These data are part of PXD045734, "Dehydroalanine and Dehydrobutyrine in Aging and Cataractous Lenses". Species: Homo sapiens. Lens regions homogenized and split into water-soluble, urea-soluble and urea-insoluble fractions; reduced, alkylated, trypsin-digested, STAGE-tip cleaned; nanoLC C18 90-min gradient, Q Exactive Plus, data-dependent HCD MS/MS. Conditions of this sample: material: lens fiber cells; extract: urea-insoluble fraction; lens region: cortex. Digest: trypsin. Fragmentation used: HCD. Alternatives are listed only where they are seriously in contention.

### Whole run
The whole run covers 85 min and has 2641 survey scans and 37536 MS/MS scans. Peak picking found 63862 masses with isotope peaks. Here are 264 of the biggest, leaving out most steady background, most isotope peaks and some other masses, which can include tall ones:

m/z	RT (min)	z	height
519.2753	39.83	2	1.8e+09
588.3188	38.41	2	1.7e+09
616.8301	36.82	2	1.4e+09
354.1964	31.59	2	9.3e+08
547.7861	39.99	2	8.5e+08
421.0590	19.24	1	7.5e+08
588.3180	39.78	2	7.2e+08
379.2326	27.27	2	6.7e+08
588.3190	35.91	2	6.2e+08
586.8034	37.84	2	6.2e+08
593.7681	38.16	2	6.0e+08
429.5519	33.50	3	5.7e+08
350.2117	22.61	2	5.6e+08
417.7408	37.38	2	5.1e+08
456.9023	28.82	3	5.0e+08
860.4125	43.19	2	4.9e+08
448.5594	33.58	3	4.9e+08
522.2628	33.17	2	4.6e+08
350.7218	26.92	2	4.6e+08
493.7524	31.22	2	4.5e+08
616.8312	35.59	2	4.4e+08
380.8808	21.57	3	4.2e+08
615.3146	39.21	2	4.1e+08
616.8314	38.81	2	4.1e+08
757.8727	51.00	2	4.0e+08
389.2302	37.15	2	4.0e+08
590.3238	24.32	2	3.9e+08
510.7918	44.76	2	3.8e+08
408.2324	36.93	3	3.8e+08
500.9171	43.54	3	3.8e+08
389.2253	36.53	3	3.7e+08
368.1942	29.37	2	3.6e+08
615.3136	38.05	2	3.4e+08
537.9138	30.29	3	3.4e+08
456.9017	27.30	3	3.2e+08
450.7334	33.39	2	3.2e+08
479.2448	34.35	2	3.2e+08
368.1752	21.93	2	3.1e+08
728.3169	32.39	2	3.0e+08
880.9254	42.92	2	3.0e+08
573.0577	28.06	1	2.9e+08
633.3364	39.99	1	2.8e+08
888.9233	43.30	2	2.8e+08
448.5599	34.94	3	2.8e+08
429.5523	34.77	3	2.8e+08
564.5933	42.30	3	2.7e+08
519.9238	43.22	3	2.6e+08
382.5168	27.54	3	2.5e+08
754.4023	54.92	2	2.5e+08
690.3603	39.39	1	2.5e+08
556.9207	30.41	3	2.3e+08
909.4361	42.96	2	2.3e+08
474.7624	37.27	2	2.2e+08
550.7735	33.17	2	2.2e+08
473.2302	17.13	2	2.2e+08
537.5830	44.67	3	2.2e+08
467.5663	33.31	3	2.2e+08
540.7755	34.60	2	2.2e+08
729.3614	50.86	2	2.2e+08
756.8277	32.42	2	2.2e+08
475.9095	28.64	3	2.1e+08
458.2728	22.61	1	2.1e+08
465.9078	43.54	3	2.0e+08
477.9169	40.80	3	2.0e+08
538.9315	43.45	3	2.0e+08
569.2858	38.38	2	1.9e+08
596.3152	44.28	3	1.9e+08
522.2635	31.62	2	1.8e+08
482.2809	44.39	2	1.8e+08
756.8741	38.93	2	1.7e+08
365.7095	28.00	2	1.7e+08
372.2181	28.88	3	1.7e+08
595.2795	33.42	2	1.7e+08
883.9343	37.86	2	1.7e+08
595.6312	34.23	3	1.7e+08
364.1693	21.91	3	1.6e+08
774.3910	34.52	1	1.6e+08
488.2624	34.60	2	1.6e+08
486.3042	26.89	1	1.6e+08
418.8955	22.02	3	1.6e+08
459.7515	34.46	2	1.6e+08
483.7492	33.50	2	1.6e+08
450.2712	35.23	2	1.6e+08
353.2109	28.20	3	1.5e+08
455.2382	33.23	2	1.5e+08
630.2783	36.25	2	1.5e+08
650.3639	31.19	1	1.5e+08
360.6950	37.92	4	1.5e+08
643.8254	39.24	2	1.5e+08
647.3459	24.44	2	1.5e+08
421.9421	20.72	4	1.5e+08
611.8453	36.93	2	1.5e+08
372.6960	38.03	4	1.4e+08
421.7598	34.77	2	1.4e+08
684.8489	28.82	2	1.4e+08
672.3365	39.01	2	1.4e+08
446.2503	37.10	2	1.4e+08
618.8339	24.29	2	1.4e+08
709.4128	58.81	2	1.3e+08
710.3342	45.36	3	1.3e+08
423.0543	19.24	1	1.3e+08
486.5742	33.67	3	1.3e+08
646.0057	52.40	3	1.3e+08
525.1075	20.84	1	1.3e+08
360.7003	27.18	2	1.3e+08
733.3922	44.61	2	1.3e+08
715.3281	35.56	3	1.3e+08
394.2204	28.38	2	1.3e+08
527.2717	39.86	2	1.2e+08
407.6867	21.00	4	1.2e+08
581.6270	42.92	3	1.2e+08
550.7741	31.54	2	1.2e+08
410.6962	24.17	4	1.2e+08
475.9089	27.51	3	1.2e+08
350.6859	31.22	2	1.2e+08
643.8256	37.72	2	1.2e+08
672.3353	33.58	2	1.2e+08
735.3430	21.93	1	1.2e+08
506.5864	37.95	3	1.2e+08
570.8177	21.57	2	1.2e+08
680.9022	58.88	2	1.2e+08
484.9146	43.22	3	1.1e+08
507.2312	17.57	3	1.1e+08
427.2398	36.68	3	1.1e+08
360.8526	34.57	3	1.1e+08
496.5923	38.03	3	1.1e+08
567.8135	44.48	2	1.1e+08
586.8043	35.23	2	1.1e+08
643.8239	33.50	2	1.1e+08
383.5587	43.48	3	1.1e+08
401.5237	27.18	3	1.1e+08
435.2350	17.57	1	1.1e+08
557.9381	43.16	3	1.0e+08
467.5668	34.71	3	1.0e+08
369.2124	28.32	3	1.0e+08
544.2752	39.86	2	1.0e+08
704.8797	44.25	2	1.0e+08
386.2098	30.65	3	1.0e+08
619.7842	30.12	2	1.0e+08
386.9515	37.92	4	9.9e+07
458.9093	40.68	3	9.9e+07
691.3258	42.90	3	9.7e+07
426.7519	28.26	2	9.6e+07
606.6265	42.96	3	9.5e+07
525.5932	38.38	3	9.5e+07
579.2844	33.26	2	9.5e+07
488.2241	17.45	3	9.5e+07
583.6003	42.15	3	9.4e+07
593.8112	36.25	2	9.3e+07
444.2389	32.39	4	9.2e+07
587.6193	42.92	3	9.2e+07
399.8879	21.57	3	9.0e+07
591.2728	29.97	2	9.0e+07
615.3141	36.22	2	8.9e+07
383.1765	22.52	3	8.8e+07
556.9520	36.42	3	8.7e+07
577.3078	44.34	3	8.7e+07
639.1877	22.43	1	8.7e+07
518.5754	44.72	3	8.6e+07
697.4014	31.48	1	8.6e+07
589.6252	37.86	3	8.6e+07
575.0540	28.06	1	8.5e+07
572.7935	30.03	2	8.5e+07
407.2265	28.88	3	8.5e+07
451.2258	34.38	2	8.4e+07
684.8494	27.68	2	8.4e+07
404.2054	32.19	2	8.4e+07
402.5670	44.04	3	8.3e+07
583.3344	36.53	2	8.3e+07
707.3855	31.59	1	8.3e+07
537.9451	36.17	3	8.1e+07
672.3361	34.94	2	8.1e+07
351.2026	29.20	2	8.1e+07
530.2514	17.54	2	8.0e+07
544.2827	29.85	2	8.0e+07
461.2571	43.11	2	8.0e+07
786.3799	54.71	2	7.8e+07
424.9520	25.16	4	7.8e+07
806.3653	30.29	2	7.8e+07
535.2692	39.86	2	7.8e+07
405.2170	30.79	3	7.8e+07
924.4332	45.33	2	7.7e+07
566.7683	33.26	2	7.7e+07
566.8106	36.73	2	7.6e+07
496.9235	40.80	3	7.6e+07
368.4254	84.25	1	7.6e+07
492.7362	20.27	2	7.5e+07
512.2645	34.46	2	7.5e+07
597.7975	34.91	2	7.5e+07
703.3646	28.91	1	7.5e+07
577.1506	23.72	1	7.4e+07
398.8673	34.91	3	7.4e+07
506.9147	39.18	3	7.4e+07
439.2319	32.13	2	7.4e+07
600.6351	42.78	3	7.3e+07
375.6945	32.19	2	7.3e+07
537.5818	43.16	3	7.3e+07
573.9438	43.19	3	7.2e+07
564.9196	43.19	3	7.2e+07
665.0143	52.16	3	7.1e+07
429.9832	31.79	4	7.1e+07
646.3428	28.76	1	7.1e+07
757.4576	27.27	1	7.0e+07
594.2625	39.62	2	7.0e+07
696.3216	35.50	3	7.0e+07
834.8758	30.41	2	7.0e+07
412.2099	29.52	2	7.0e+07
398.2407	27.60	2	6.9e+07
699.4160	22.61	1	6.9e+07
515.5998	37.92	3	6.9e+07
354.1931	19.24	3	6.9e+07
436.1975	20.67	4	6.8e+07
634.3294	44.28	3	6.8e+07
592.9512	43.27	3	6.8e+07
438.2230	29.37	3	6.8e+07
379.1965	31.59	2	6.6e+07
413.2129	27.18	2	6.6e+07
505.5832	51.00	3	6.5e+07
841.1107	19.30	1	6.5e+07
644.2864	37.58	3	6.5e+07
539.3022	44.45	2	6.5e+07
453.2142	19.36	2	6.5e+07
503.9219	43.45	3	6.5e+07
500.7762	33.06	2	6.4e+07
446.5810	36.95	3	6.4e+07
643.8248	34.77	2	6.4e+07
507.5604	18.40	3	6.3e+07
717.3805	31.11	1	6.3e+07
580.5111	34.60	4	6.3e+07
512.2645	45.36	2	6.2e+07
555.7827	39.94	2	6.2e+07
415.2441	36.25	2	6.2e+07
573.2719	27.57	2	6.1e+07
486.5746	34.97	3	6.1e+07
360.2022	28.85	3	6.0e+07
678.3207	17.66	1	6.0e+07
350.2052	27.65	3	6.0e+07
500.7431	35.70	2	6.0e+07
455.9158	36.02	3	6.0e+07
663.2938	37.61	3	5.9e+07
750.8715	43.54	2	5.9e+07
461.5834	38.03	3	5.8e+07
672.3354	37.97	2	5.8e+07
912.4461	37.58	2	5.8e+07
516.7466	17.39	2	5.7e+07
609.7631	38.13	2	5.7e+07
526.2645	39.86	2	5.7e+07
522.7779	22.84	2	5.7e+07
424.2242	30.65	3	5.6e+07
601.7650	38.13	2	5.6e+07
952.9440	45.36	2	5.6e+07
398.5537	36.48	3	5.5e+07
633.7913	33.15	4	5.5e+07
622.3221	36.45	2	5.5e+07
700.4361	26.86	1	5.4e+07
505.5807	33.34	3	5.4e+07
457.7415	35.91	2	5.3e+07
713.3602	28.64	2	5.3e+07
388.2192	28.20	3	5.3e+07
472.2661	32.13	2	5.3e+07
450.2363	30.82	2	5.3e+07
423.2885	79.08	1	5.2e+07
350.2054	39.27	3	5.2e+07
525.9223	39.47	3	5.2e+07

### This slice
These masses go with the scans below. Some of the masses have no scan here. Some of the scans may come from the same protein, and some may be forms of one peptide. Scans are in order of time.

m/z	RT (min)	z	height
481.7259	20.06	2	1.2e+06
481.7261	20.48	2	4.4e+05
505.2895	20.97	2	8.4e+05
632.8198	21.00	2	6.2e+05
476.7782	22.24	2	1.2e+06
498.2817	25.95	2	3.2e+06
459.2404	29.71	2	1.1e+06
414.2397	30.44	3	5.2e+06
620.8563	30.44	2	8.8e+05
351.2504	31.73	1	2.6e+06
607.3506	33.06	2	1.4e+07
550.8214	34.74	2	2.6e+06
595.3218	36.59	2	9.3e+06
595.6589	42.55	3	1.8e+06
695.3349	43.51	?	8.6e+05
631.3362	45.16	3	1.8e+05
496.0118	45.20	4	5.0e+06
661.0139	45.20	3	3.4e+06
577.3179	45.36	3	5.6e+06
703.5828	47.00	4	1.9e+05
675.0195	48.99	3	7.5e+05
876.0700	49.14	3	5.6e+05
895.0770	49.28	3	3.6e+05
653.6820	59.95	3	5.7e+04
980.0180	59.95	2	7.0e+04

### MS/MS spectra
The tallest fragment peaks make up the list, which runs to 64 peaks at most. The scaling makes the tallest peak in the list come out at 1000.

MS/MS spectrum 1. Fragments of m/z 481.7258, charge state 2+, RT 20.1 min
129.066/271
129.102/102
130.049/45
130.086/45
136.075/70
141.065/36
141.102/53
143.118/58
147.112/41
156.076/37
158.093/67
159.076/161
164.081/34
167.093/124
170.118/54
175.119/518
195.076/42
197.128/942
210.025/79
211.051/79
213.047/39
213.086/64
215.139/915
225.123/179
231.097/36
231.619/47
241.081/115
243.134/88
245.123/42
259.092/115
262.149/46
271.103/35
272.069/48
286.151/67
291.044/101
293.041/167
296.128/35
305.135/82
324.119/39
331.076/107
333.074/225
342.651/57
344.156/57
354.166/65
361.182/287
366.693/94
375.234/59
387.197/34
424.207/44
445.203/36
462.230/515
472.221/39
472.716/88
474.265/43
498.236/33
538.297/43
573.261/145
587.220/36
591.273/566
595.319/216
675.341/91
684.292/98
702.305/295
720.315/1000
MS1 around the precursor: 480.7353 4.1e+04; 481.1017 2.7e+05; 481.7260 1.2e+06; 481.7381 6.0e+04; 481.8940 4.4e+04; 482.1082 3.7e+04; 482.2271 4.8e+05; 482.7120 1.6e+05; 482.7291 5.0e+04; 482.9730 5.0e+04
Fragment matches:
y_1 175.119
y_2 361.182
y_3 462.230
y_4 591.273
y_5 720.315
b_2 243.134
y_1-NH3 158.093
y_2-NH3 344.156
y_3-NH3 445.203
y_4-H2O 573.261
y_5-H2O 702.305
b_2-H2O 225.123
b_3-H2O 354.166
a_2 215.139
p-H2O 2+ 472.716
ET-H2O internal 213.086
ET internal 231.097
EE-H2O internal 241.081
EE internal 259.092
Candidates:
  EIEETE(cam)R (confidence 90%)

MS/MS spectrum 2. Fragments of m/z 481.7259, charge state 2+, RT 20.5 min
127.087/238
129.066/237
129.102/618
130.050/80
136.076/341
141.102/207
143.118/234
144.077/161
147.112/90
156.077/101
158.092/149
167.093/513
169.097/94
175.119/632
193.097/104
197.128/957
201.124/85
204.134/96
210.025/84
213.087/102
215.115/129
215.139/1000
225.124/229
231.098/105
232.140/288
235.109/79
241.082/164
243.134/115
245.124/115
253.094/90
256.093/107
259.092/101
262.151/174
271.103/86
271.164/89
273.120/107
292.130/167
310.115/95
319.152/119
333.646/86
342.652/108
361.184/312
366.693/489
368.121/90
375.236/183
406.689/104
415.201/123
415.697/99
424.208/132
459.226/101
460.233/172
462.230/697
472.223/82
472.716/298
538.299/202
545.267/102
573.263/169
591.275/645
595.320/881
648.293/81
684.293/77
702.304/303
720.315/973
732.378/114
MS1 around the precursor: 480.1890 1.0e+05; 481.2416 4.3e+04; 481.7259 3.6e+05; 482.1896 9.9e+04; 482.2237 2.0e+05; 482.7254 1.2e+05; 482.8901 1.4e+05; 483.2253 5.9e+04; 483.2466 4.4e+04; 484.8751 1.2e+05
The same precursor as scan 1 and at about the same time. Recurring here: that scan's b_2, y_1, y_2, y_3, y_4 and y_5.
Fragment matches:
y_1 175.119
y_2 361.184
y_3 462.230
y_4 591.275
y_5 720.315
b_2 243.134
y_1-NH3 158.092
y_4-H2O 573.263
y_5-H2O 702.304
b_2-H2O 225.124
a_2 215.139
p-H2O 2+ 472.716
Candidates:
  EIEETE(cam)R (confidence 75%)

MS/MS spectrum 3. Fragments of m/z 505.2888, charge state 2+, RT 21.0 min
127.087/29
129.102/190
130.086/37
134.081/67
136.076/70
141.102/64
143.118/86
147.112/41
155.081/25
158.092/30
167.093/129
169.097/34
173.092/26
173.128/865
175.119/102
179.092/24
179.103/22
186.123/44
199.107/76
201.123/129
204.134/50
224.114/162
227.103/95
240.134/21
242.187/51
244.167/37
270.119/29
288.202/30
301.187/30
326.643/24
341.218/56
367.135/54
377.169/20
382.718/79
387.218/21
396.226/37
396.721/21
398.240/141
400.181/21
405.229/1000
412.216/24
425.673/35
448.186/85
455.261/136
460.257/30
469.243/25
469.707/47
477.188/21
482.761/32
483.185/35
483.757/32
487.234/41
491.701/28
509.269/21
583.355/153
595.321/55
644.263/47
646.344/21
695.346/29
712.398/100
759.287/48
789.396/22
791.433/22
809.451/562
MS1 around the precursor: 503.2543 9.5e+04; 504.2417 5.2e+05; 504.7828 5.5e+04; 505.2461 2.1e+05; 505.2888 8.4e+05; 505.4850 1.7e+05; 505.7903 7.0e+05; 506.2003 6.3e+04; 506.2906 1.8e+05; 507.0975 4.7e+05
Fragment matches:
y_1 147.112
y_2 244.167
y_3 341.218
y_4 398.240
y_5 583.355
y_6 712.398
y_7 809.451
y_7 2+ 405.229
b_2 201.123
y_1-H2O 129.102
y_1-NH3 130.086
y_7-H2O 791.433
y_7-H2O 2+ 396.226
a_2 173.128
GP-CO internal 127.087
GP internal 155.081
PE-CO internal 199.107
PE internal 227.103
PEK(cam) internal 412.216
PEK(cam)G internal 469.243
Candidates:
  SLPEK(cam)GPPK (confidence 65%)

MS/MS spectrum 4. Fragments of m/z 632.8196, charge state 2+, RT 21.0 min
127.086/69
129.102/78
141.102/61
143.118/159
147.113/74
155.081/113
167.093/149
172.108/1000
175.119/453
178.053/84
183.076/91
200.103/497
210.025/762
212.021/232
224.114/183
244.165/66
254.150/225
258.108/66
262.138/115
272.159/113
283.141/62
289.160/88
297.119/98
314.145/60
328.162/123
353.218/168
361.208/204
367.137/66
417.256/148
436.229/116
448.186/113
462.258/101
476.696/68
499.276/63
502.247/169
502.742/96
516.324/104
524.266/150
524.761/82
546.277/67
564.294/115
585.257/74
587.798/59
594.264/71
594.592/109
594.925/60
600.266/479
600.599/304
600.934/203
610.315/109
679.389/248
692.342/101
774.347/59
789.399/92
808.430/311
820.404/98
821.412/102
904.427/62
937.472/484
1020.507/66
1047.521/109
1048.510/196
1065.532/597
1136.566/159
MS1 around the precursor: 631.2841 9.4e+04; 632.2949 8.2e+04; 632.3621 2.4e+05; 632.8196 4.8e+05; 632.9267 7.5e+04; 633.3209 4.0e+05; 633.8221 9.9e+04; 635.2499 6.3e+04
Fragment matches:
y_1 175.119
y_9 1065.532
y_10 1136.566
b_2 200.103
y_4-NH3 502.247
y_9-H2O 1047.521
y_9-NH3 1048.510
y_9-H2O 2+ 524.266
y_9-NH3 2+ 524.761
b_2-NH3 183.076
a_2 172.108
Candidates:
  QAFENGVRMGR (confidence 30%)

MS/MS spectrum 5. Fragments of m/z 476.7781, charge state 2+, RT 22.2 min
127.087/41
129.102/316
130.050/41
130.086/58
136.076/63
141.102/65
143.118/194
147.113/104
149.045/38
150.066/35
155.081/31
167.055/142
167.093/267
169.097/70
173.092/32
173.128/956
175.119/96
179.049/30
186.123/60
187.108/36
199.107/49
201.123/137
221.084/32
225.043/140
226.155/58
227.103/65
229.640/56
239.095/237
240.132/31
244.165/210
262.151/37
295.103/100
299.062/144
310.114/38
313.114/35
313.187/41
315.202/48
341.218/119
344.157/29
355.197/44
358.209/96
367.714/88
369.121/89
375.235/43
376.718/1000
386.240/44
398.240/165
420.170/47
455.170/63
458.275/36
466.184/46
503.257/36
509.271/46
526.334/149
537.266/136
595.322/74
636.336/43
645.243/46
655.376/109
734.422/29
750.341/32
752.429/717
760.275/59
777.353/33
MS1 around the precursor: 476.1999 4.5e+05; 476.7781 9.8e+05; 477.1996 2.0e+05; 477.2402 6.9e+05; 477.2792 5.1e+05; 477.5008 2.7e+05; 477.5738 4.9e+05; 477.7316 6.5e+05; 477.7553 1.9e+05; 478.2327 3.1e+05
Fragment matches:
y_1 147.113
y_2 244.165
y_3 341.218
y_4 398.240
y_5 526.334
y_6 655.376
y_7 752.429
y_7 2+ 376.718
b_2 201.123
b_7 2+ 355.197
y_1-H2O 129.102
y_1-NH3 130.086
y_2-H2O 226.155
y_7-H2O 734.422
y_7-H2O 2+ 367.714
a_2 173.128
GP-CO internal 127.087
GP internal 155.081
KG internal 186.123
PE-CO internal 199.107
PE internal 227.103
PEKGP internal 509.271
Candidates:
  SLPEKGPPK (confidence 99%)

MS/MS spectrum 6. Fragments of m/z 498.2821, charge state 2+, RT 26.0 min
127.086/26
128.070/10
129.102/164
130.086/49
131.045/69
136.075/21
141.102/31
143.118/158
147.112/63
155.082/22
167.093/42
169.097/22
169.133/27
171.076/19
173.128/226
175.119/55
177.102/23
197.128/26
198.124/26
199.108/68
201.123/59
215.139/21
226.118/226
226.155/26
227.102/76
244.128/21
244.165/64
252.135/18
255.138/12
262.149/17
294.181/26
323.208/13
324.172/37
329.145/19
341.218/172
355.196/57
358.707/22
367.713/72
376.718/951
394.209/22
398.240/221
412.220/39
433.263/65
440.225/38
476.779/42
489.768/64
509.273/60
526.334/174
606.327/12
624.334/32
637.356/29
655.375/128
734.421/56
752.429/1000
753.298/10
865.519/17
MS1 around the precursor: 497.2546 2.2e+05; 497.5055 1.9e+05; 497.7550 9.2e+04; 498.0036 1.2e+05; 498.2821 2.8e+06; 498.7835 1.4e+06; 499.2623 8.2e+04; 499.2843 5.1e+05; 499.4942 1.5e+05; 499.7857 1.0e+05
Compared with scan 5, this peptide measures about 43.01 Da heavier. Recurring here: scan 5's y_1, y_2, y_3, y_4, y_5, y_6, y_7 and y_7 2+. Shifted by that mass: that scan's b_2 to 244.128.
Fragment matches:
y_1 147.112
y_2 244.165
y_3 341.218
y_4 398.240
y_5 526.334
y_6 655.375
y_7 752.429
y_7 2+ 376.718
y_8 865.519
y_8 2+ 433.263
b_1 131.045
b_2 244.128
y_1-H2O 129.102
y_1-NH3 130.086
y_2-H2O 226.155
y_3-H2O 323.208
y_7-H2O 734.421
y_7-H2O 2+ 367.713
b_2-H2O 226.118
p-NH3 2+ 489.768
GP-CO internal 127.086
GP internal 155.082
PE-CO internal 199.108
PE internal 227.102
GPP internal 252.135
PEK internal 355.196
PEKG internal 412.220
PEKGP internal 509.273
PEKGPP internal 606.327
Candidates:
  (carb)-SLPEKGPPK (confidence 90%)

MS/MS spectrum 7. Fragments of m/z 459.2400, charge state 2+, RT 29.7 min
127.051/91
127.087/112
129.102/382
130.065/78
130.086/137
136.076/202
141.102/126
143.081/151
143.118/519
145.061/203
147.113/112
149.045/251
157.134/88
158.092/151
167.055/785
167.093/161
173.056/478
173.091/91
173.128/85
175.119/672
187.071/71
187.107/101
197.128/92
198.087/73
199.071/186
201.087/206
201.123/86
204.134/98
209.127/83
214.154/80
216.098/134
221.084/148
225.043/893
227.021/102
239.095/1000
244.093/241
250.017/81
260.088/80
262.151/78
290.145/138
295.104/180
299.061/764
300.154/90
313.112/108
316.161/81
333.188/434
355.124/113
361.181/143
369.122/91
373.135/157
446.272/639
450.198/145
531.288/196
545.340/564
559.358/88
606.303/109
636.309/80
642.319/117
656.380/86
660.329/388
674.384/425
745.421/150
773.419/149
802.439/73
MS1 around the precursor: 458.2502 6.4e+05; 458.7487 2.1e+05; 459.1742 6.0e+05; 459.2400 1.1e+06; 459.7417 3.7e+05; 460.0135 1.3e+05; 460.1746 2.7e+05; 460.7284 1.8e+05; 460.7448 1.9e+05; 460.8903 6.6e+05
Fragment matches:
y_1 175.119
y_3 333.188
y_4 446.272
y_5 545.340
y_6 674.384
y_7 745.421
y_8 802.439
b_2 173.056
b_3 244.093
b_4 373.135
y_1-NH3 158.092
y_3-NH3 316.161
b_4-H2O 355.124
a_2 145.061
a_3 216.098
AEV internal 300.154
Candidates:
  DGAEVLGTR (confidence 99%)

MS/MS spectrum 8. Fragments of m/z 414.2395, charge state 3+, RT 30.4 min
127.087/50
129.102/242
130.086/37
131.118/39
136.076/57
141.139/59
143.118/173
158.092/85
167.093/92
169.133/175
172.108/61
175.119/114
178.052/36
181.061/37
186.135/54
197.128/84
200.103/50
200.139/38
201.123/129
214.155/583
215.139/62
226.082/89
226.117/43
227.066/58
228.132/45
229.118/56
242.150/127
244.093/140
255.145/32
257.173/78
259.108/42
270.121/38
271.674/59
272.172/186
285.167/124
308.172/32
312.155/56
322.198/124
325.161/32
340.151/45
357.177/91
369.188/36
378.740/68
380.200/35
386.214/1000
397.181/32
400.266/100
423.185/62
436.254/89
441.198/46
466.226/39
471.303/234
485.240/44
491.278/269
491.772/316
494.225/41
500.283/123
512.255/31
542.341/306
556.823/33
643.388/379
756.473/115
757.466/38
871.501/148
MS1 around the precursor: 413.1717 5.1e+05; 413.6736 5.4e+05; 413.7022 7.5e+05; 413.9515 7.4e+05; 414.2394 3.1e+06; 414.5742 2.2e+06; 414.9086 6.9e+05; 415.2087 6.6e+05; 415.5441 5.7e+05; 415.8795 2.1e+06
Fragment matches:
y_1 175.119
y_2 272.172
y_3 400.266
y_4 471.303
y_5 542.341
y_5 2+ 271.674
y_6 643.388
y_6 2+ 322.198
y_7 756.473
y_7 2+ 378.740
y_8 871.501
y_8 2+ 436.254
y_9 2+ 500.283
y_10 2+ 556.823
b_2 242.150
b_4 485.240
y_1-NH3 158.092
y_2-NH3 255.145
y_9-H2O 2+ 491.278
y_9-NH3 2+ 491.772
a_2 214.155
IT-H2O internal 197.128
AK internal 200.139
DI-CO internal 201.123
IT internal 215.139
DI internal 229.118
QD internal 244.093
LQD internal 357.177
Candidates:
  (cam)-ALQDITAAKPR (confidence 85%)

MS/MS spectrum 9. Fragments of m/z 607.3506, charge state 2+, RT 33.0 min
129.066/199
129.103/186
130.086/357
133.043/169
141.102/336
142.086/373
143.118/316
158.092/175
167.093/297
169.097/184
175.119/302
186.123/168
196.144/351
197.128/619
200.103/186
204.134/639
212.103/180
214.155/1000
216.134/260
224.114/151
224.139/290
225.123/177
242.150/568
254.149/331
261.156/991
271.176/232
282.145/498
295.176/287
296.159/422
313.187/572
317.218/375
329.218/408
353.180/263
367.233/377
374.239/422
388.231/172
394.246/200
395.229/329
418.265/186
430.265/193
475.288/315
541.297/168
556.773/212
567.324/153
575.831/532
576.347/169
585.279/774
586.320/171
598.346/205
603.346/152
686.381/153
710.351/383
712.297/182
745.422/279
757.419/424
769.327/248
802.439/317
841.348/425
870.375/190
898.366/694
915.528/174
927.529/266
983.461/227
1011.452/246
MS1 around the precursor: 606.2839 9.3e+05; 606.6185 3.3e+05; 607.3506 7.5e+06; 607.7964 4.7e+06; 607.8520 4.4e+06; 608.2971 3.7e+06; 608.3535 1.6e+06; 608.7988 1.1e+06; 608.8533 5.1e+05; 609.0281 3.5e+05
Fragment matches:
y_2 261.156
y_3 374.239
y_4 475.288
y_5 603.346
y_7 802.439
b_2 242.150
b_3 313.187
y_5-NH3 586.320
b_2-H2O 224.139
b_2-NH3 225.123
b_3-H2O 295.176
b_3-NH3 296.159
b_4-H2O 394.246
b_4-NH3 395.229
a_2 214.155
p-H2O 2+ 598.346
Candidates:
  QLAVAQQTLKN (confidence 99%)

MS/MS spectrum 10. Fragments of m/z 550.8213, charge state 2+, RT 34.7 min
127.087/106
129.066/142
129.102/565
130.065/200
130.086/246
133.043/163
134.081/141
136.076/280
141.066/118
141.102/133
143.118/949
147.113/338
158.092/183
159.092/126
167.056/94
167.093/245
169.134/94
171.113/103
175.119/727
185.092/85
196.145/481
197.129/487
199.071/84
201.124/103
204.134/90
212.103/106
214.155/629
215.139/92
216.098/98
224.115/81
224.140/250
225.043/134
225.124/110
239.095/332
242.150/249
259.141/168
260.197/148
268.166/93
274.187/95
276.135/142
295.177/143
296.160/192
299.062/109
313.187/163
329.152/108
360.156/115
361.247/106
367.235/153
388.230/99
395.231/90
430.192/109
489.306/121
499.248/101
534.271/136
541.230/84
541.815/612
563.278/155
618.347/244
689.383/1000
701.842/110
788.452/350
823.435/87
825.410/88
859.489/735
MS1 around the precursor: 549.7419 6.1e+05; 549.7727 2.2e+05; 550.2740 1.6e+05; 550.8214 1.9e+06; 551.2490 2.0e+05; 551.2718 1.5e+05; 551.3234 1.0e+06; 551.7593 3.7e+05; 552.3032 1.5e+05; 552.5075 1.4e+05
Compared with scan 9, this peptide measures about 113.06 Da lighter. The peaks in common include that scan's b_2 and b_3. Shifted by that mass: that scan's y_7 to 689.383 (y_6 here).
Fragment matches:
y_1 147.113
y_2 260.197
y_3 361.247
y_4 489.306
y_5 618.347
y_6 689.383
y_7 788.452
y_8 859.489
b_2 242.150
b_3 313.187
y_1-H2O 129.102
y_1-NH3 130.086
b_2-H2O 224.140
b_2-NH3 225.124
b_3-H2O 295.177
b_3-NH3 296.160
b_4-NH3 395.231
b_8-H2O 823.435
a_2 214.155
p-H2O 2+ 541.815
AV-CO internal 143.118
AV internal 171.113
TL-H2O internal 197.129
TL internal 215.139
AQ(deam)QT internal 430.192
Candidates:
  QLAVAQ(deam)QTLK (confidence 95%)

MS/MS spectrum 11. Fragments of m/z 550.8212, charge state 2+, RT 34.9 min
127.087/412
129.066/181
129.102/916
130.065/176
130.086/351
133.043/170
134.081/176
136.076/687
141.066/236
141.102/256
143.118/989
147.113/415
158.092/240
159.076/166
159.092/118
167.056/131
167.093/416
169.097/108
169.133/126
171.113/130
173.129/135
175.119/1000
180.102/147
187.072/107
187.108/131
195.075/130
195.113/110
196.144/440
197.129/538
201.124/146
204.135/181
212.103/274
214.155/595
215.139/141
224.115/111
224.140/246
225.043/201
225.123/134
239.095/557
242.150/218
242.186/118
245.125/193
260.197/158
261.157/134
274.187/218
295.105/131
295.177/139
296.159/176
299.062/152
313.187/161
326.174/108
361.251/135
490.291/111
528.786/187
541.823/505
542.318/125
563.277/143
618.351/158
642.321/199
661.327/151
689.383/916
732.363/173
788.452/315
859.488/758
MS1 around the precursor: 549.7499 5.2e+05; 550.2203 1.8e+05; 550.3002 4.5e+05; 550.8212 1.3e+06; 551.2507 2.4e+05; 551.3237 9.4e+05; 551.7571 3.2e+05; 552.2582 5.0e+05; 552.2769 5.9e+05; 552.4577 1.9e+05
The same precursor as scan 10 and at about the same time. A modification may sit on another residue here, which would move the fragments between the two sites. Recurring here: that scan's b_2, b_3, y_1, y_2, y_5, y_6, y_7 and y_8.
Fragment matches:
y_1 147.113
y_2 260.197
y_4 490.291
y_5 618.351
y_6 689.383
y_7 788.452
y_8 859.488
b_2 242.150
b_3 313.187
y_1-H2O 129.102
y_1-NH3 130.086
y_2-H2O 242.186
b_2-H2O 224.140
b_2-NH3 225.123
b_3-H2O 295.177
b_3-NH3 296.159
a_2 214.155
Candidates:
  QLAVAQQ(deam)TLK (confidence 85%)
  QLAVAQ(deam)QTLK (confidence 15%)

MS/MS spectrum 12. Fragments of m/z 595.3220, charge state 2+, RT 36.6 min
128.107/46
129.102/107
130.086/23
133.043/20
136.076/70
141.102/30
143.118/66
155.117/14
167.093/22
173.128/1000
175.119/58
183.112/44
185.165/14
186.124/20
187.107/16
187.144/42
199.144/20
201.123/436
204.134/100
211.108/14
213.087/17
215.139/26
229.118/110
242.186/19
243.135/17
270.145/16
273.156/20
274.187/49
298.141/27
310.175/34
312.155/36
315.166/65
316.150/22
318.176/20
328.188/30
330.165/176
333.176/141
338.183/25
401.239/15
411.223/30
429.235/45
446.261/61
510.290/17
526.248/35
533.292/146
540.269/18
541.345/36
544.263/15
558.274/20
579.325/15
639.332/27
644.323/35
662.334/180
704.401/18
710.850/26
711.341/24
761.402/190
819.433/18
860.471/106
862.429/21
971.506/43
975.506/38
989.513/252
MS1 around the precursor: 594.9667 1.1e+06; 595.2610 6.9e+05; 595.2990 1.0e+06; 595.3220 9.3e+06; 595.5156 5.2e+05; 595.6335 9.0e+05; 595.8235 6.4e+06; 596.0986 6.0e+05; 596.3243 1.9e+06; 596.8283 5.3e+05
Fragment matches:
y_1 204.134
y_2 333.176
y_3 446.261
y_4 533.292
y_5 662.334
y_6 761.402
y_7 860.471
y_8 989.513
b_2 201.123
b_3 330.165
b_4 429.235
y_1-H2O 186.124
y_1-NH3 187.107
y_2-H2O 315.166
y_2-NH3 316.150
y_5-H2O 644.323
y_8-H2O 971.506
b_2-H2O 183.112
b_3-H2O 312.155
b_4-H2O 411.223
b_5-H2O 510.290
b_6-H2O 639.332
a_2 173.128
a_4 401.239
VV internal 199.144
VE-H2O internal 211.108
IE-CO internal 215.139
VE internal 229.118
IE internal 243.135
VEV-H2O internal 310.175
VEV internal 328.188
Candidates:
  TVEVVESIEK(cam) (confidence 60%)
  TVEVVESIE(cam)K (confidence 15%)

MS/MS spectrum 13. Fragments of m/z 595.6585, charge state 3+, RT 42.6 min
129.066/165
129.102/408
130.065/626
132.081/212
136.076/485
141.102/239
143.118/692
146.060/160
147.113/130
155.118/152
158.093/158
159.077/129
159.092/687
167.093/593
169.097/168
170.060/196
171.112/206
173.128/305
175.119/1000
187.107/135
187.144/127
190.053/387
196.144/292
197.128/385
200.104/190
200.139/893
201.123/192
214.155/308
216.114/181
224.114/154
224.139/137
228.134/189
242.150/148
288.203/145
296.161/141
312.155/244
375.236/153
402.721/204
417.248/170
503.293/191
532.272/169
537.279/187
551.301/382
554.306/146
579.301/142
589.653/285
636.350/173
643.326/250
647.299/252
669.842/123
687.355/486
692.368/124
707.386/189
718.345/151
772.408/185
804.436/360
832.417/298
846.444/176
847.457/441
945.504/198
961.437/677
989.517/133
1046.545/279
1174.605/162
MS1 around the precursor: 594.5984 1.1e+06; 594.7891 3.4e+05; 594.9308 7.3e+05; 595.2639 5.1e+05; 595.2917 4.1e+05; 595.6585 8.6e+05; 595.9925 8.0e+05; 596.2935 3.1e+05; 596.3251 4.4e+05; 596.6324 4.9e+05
Against scan 9, this peptide measures about 571.27 Da heavier. The peaks in common include scan 9's b_2. Moved by the same mass: that scan's y_2 to 832.417 (y_6 here), y_3 to 945.504 (y_7 here), y_4 to 1046.545 (y_8 here), y_5 to 1174.605 (y_9 here).
Fragment matches:
y_1 175.119
y_4 532.272
y_6 832.417
y_7 945.504
y_8 1046.545
y_9 1174.605
y_11 2+ 687.355
y_13 2+ 772.408
b_2 242.150
y_1-NH3 158.093
y_9-NH3 2+ 579.301
y_10-NH3 2+ 643.326
b_2-H2O 224.139
b_3-NH3 296.161
a_2 214.155
p-H2O 3+ 589.653
Candidates:
  QLAVAQQTLK(cm)NELDR (confidence 75%)

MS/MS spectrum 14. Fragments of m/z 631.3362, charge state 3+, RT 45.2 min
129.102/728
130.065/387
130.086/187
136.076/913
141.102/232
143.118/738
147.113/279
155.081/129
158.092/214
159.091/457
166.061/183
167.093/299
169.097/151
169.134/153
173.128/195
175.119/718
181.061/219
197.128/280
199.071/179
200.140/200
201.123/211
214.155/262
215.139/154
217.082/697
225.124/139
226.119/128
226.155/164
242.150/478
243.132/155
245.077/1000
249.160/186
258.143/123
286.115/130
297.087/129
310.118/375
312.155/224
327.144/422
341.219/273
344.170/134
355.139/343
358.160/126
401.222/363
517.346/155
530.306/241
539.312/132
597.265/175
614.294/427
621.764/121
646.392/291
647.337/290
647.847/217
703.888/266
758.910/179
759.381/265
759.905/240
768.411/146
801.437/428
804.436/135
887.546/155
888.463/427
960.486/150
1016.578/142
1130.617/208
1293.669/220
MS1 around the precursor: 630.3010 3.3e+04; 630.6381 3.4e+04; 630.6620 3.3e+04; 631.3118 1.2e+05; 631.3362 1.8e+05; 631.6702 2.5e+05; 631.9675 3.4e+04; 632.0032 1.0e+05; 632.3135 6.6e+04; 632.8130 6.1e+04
Fragment matches:
y_1 147.113
y_4 517.346
y_5 646.392
y_7 887.546
y_8 1016.578
y_9 1130.617
y_10 1293.669
y_10 2+ 647.337
y_11 2+ 703.888
b_2 245.077
b_3 358.160
y_1-H2O 129.102
y_1-NH3 130.086
y_3-NH3 2+ 200.140
y_12-H2O 2+ 758.910
a_2 217.082
Imm-Y 136.076
Candidates:
  DEIQLYNEQIETLRK (confidence 99%)

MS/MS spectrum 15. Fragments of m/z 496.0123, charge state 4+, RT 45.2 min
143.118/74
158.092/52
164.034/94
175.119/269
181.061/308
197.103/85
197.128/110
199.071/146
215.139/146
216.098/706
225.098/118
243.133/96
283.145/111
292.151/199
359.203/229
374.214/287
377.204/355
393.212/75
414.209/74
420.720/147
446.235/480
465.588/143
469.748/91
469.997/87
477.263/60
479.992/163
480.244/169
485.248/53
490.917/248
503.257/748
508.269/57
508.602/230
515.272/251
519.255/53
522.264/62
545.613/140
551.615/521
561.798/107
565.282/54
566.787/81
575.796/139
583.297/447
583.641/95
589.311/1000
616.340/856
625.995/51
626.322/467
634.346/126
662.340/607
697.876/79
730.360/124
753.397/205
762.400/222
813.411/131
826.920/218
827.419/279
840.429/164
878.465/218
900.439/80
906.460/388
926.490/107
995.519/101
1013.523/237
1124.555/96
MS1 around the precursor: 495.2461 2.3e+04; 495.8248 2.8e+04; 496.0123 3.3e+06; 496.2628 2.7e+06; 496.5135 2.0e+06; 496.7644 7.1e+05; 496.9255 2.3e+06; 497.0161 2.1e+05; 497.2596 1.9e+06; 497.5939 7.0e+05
Fragment matches:
y_1 175.119
y_3 374.214
y_4 503.257
y_5 616.340
y_6 753.397
y_6 2+ 377.204
y_7 840.429
y_7 2+ 420.720
y_8 2+ 477.263
y_12 2+ 697.876
y_12 3+ 465.588
y_13 2+ 762.400
y_13 3+ 508.602
y_14 2+ 826.920
y_14 3+ 551.615
y_15 3+ 589.311
b_2 216.098
y_1-NH3 158.092
y_4-H2O 485.248
b_2-NH3 199.071
b_10-NH3 1124.555
SH-CO internal 197.103
LE-CO internal 215.139
SH internal 225.098
LE internal 243.133
y_14 2+ 13C 827.419
Candidates:
  SQLEEGREVLSHLQ(deam)AQR (confidence 95%)

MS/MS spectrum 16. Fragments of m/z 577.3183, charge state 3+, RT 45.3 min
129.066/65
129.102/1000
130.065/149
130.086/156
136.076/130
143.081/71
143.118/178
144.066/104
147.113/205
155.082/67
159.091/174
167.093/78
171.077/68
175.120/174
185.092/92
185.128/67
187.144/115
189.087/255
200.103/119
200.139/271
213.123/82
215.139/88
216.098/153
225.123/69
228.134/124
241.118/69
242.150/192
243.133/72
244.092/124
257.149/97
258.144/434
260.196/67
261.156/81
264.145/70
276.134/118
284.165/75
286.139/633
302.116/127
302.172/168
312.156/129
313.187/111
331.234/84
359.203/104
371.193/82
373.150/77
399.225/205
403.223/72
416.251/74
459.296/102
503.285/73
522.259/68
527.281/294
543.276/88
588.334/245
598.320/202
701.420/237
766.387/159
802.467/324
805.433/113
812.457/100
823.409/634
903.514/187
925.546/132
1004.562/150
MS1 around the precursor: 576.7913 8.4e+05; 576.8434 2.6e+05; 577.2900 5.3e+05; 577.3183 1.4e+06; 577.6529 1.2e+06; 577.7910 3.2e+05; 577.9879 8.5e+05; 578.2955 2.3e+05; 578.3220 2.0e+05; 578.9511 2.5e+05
Fragment matches:
y_1 147.113
y_2 260.196
y_3 331.234
y_4 459.296
y_5 588.334
y_6 701.420
y_7 802.467
y_8 903.514
y_9 1004.562
b_2 286.139
b_3 399.225
b_4 527.281
b_5 598.320
y_1-NH3 130.086
a_1 129.102
a_2 258.144
AI internal 185.128
TL-CO internal 187.144
QA internal 200.103
TL internal 215.139
EL-H2O internal 225.123
LQ internal 242.150
EL internal 243.133
LQA internal 313.187
ELQ internal 371.193
Candidates:
  (cam)-VELQAQTTTLEQAIK (confidence 70%)

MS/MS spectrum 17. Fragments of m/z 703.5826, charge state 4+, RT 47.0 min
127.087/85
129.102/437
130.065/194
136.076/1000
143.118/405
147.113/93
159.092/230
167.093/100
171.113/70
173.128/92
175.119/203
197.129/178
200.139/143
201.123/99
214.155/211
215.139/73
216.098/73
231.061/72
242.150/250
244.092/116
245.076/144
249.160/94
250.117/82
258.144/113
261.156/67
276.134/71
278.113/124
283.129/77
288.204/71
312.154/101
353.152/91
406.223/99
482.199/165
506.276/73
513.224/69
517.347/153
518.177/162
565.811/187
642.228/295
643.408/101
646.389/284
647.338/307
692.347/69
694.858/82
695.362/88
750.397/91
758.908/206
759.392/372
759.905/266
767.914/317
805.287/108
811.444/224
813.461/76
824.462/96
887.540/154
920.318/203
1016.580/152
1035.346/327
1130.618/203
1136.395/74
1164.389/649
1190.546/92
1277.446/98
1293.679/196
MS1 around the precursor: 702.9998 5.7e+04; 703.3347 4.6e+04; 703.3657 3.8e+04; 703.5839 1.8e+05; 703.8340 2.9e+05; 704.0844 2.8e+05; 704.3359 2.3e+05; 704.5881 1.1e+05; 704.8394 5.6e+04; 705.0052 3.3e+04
Compared with scan 14, this peptide measures about 919.31 Da heavier. Shared peaks include scan 14's y_1, y_4, y_5, y_7, y_8, y_9, y_10 and y_10 2+. Shifted by that mass: that scan's b_2 to 1164.389 (b_9 here).
Fragment matches:
y_1 147.113
y_4 517.347
y_5 646.389
y_7 887.540
y_8 1016.580
y_9 1130.618
y_9 2+ 565.811
y_10 1293.679
y_10 2+ 647.338
y_12 2+ 767.914
y_13 2+ 824.462
b_2 216.098
b_3 353.152
b_4 482.199
b_5 642.228
b_6 805.287
b_7 920.318
b_8 1035.346
b_8 2+ 518.177
b_9 1164.389
y_1-H2O 129.102
y_3-NH3 2+ 200.139
y_12-H2O 2+ 758.908
a_9 1136.395
TL-H2O internal 197.129
IQ-CO internal 214.155
TL internal 215.139
DD internal 231.061
IQ internal 242.150
NE internal 244.092
DE internal 245.076
YN-CO internal 250.117
YN internal 278.113
Imm-Y 136.076
Candidates:
  (cam)-SAHEC(cam)YDDEIQLYNEQIETLRK (confidence 65%)
  SAH(cam)EC(cam)YDDEIQLYNEQIETLRK (confidence 5%)

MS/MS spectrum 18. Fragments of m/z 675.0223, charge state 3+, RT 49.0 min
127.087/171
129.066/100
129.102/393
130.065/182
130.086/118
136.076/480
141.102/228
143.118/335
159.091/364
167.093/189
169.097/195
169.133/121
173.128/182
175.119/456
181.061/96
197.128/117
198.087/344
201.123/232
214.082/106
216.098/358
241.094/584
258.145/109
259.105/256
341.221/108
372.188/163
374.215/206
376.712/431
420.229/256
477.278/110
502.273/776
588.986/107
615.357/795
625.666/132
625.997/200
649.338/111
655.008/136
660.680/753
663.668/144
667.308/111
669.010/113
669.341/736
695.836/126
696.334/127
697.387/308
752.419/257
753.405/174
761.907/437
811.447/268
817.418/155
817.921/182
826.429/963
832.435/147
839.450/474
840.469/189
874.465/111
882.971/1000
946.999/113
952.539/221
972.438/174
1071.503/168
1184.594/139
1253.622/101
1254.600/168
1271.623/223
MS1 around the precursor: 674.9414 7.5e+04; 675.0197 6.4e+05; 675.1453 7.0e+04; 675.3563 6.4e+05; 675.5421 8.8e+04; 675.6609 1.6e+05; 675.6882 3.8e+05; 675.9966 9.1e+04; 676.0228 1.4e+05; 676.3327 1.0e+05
Fragment matches:
y_1 175.119
y_3 374.215
y_4 502.273
y_5 615.357
y_6 752.419
y_6 2+ 376.712
y_7 839.450
y_7 2+ 420.229
y_8 952.539
y_12 2+ 697.387
y_13 2+ 761.907
y_14 2+ 826.429
y_15 2+ 882.971
y_15 3+ 588.986
y_16 2+ 946.999
b_2 259.105
b_3 372.188
b_8 972.438
b_9 1071.503
b_10 1184.594
b_11 1271.623
y_14-H2O 2+ 817.418
y_14-NH3 2+ 817.921
y_15-NH3 2+ 874.465
b_2-H2O 241.094
b_11-H2O 1253.622
b_11-NH3 1254.600
b_12-H2O 2+ 695.836
b_12-NH3 2+ 696.334
p-H2O 3+ 669.010
p-NH3 3+ 669.341
LS-CO internal 173.128
LS internal 201.123
Candidates:
  (carb)-SQLEEGREVLSHLQAQR (confidence 85%)

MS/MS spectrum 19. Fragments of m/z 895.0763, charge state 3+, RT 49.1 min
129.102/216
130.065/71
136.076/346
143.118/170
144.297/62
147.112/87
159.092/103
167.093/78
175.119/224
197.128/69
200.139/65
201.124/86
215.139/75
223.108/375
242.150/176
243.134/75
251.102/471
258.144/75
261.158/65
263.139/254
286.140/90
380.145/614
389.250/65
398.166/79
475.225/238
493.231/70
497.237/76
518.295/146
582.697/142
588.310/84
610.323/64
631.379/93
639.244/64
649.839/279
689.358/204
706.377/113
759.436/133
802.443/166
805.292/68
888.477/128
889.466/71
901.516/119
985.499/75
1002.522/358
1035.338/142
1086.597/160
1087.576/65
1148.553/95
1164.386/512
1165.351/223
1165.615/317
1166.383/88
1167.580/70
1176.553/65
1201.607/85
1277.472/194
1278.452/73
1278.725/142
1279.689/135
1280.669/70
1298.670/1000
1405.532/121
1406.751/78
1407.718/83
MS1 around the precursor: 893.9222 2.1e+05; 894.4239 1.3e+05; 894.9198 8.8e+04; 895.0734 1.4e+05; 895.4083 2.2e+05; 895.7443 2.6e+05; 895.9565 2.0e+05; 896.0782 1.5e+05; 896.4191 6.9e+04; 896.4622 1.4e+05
Fragment matches:
y_1 175.119
y_3 389.250
y_4 518.295
y_5 631.379
y_6 759.436
y_7 888.477
y_8 1002.522
b_6 805.292
b_8 1035.338
b_9 1164.386
b_9 2+ 582.697
b_10 1277.472
b_10 2+ 639.244
b_11 1405.532
y_8-NH3 985.499
y_9-NH3 1148.553
Imm-Y 136.076
Candidates:
  SAH(cam)EC(cam)YDDEIQLYNEQIETLR (confidence 40%)
  SAHE(cam)C(cam)YDDEIQLYNEQIETLR (confidence 15%)
  (cam)-SAHEC(cam)YDDEIQLYNEQIETLR (confidence 10%)

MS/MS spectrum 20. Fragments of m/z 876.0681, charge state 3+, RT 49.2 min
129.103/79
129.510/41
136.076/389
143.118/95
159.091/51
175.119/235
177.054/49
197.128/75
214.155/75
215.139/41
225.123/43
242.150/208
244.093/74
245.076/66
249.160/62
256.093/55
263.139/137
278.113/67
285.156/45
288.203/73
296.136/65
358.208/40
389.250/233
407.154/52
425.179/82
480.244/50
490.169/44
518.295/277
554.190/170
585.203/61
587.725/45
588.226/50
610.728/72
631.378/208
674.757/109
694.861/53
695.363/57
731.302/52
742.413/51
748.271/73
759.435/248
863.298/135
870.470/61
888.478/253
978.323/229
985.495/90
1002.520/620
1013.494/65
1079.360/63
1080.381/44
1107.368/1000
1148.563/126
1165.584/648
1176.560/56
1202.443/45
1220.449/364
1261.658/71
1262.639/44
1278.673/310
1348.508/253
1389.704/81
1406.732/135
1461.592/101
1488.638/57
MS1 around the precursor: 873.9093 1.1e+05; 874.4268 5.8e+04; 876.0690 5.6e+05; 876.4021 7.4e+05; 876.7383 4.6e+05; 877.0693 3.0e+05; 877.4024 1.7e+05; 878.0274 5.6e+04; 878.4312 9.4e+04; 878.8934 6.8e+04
Fragment matches:
y_1 175.119
y_2 288.203
y_3 389.250
y_4 518.295
y_5 631.378
y_6 759.435
y_7 888.478
y_8 1002.520
y_9 1165.584
y_10 1278.673
y_11 1406.732
b_3 296.136
b_4 425.179
b_5 585.203
b_6 748.271
b_7 863.298
b_8 978.323
b_9 1107.368
b_9 2+ 554.190
b_10 1220.449
b_10 2+ 610.728
b_11 1348.508
b_11 2+ 674.757
b_12 1461.592
b_12 2+ 731.302
y_6-NH3 742.413
y_7-H2O 870.470
y_8-NH3 985.495
y_9-NH3 1148.563
y_11-NH3 1389.704
y_11-H2O 2+ 694.861
b_10-H2O 1202.443
TL-H2O internal 197.128
IQ-CO internal 214.155
TL internal 215.139
IQ internal 242.150
NE internal 244.093
DE internal 245.076
YN internal 278.113
YNE internal 407.154
Imm-Y 136.076
y_11-H2O 2+ 13C 695.363
Candidates:
  SAHEC(cam)YDDEIQLYNEQIETLR (confidence 99%)

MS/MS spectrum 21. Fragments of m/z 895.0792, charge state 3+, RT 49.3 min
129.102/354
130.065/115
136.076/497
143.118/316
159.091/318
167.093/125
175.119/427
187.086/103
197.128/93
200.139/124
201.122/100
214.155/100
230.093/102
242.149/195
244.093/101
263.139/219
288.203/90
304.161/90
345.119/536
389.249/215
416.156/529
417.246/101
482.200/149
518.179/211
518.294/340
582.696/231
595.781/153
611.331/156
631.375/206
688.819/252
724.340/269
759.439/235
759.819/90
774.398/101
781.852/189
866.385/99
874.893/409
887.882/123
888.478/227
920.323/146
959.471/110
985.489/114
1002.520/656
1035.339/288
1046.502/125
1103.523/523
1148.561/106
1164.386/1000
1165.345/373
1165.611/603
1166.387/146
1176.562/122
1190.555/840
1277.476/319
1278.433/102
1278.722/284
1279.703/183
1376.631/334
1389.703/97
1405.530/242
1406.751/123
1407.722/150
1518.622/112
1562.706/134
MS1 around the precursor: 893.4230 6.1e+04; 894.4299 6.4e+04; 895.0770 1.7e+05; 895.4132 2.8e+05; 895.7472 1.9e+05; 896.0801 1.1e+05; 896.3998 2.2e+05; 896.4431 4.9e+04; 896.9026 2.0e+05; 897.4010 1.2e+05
Fragment matches:
y_1 175.119
y_2 288.203
y_3 389.249
y_4 518.294
y_5 631.375
y_6 759.439
y_7 888.478
y_8 1002.520
y_11 1406.751
b_4 482.200
b_7 920.323
b_8 1035.339
b_8 2+ 518.179
b_9 1164.386
b_9 2+ 582.696
b_10 1277.476
b_11 1405.530
b_12 1518.622
b_12 2+ 759.819
y_8-NH3 985.489
y_9-NH3 1148.561
y_11-NH3 1389.703
Imm-Y 136.076
Candidates:
  SAH(cam)EC(cam)YDDEIQLYNEQIETLR (confidence 45%)
  SAHE(cam)C(cam)YDDEIQLYNEQIETLR (confidence 15%)
  (cam)-SAHEC(cam)YDDEIQLYNEQIETLR (confidence 5%)

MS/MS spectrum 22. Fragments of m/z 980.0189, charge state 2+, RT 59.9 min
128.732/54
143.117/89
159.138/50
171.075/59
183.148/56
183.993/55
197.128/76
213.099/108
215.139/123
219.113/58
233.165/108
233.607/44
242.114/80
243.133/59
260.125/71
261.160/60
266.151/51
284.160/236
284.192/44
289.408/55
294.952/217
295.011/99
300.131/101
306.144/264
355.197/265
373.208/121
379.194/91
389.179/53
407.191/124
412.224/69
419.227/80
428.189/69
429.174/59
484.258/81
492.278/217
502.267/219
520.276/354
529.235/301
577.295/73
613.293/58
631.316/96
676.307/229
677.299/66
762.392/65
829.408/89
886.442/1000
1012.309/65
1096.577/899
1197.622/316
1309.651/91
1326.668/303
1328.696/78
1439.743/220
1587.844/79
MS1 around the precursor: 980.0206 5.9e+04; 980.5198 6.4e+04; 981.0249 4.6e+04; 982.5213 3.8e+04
Fragment matches:
y_2 213.099
y_3 300.131
y_4 428.189
y_5 529.235
y_6 676.307
y_8 886.442
y_10 1096.577
y_11 1197.622
y_12 1326.668
y_13 1439.743
b_2 215.139
b_4 373.208
b_5 520.276
b_7 762.392
y_12-NH3 1309.651
b_2-H2O 197.128
b_3-H2O 284.160
b_4-H2O 355.197
b_5-H2O 502.267
a_5 492.278
AF internal 219.113
FI-CO internal 233.165
TSA-H2O internal 242.114
IE internal 243.133
TSA internal 260.125
FI internal 261.160
SAF internal 306.144
TSAF internal 407.191
SAFI internal 419.227
Candidates:
  LTSAFIETPIPLFTQSHG (confidence 99%)

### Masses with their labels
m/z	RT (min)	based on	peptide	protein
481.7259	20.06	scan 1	EIEETE(cam)R	BFSP1
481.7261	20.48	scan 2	EIEETE(cam)R (uncertain)	BFSP1, if the peptide is right
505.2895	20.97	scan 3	SLPEK(cam)GPPK (uncertain)	BFSP1, if the peptide is right
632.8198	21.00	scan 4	QAFENGVRMGR (only a guess)	-
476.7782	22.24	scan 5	SLPEKGPPK	BFSP1
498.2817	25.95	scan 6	(carb)-SLPEKGPPK	BFSP1
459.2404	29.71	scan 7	DGAEVLGTR	BFSP1
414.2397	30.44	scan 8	(cam)-ALQDITAAKPR	BFSP1
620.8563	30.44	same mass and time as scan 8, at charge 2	(cam)-ALQDITAAKPR	BFSP1
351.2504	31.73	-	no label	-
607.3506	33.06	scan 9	QLAVAQQTLKN	BFSP1
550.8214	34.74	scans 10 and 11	QLAVAQ(deam)QTLK	BFSP1
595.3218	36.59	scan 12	TVEVVESIEK(cam) (uncertain)	BFSP1, if the peptide is right
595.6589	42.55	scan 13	QLAVAQQTLK(cm)NELDR (uncertain)	BFSP1, if the peptide is right
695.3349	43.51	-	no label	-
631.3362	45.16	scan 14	DEIQLYNEQIETLRK	BFSP1
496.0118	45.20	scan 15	SQLEEGREVLSHLQ(deam)AQR	BFSP1
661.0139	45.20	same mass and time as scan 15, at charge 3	SQLEEGREVLSHLQ(deam)AQR	BFSP1
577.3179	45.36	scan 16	(cam)-VELQAQTTTLEQAIK (uncertain)	BFSP1, if the peptide is right
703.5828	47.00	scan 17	(cam)-SAHEC(cam)YDDEIQLYNEQIETLRK (uncertain)	BFSP1, if the peptide is right
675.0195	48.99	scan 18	(carb)-SQLEEGREVLSHLQAQR	BFSP1
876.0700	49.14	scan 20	SAHEC(cam)YDDEIQLYNEQIETLR	BFSP1
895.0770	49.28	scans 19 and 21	SAH(cam)EC(cam)YDDEIQLYNEQIETLR (only a guess)	BFSP1, if the peptide is right
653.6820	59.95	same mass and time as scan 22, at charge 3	LTSAFIETPIPLFTQSHG	BFSP1
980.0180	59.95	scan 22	LTSAFIETPIPLFTQSHG	BFSP1

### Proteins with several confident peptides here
- Scans 1, 5, 6, 7, 8, 9, 10, 11, 14, 15, 18, 20 and 22: 10 peptides of Filensin (BFSP1, Q12934). These scans cover residues 223-239, 255-283, 294-304, 320-337, 352-362, 596-604 and 607-615 of its 665 residues. Scans 2, 3, 12, 13, 16, 17, 19 and 21 may belong here too.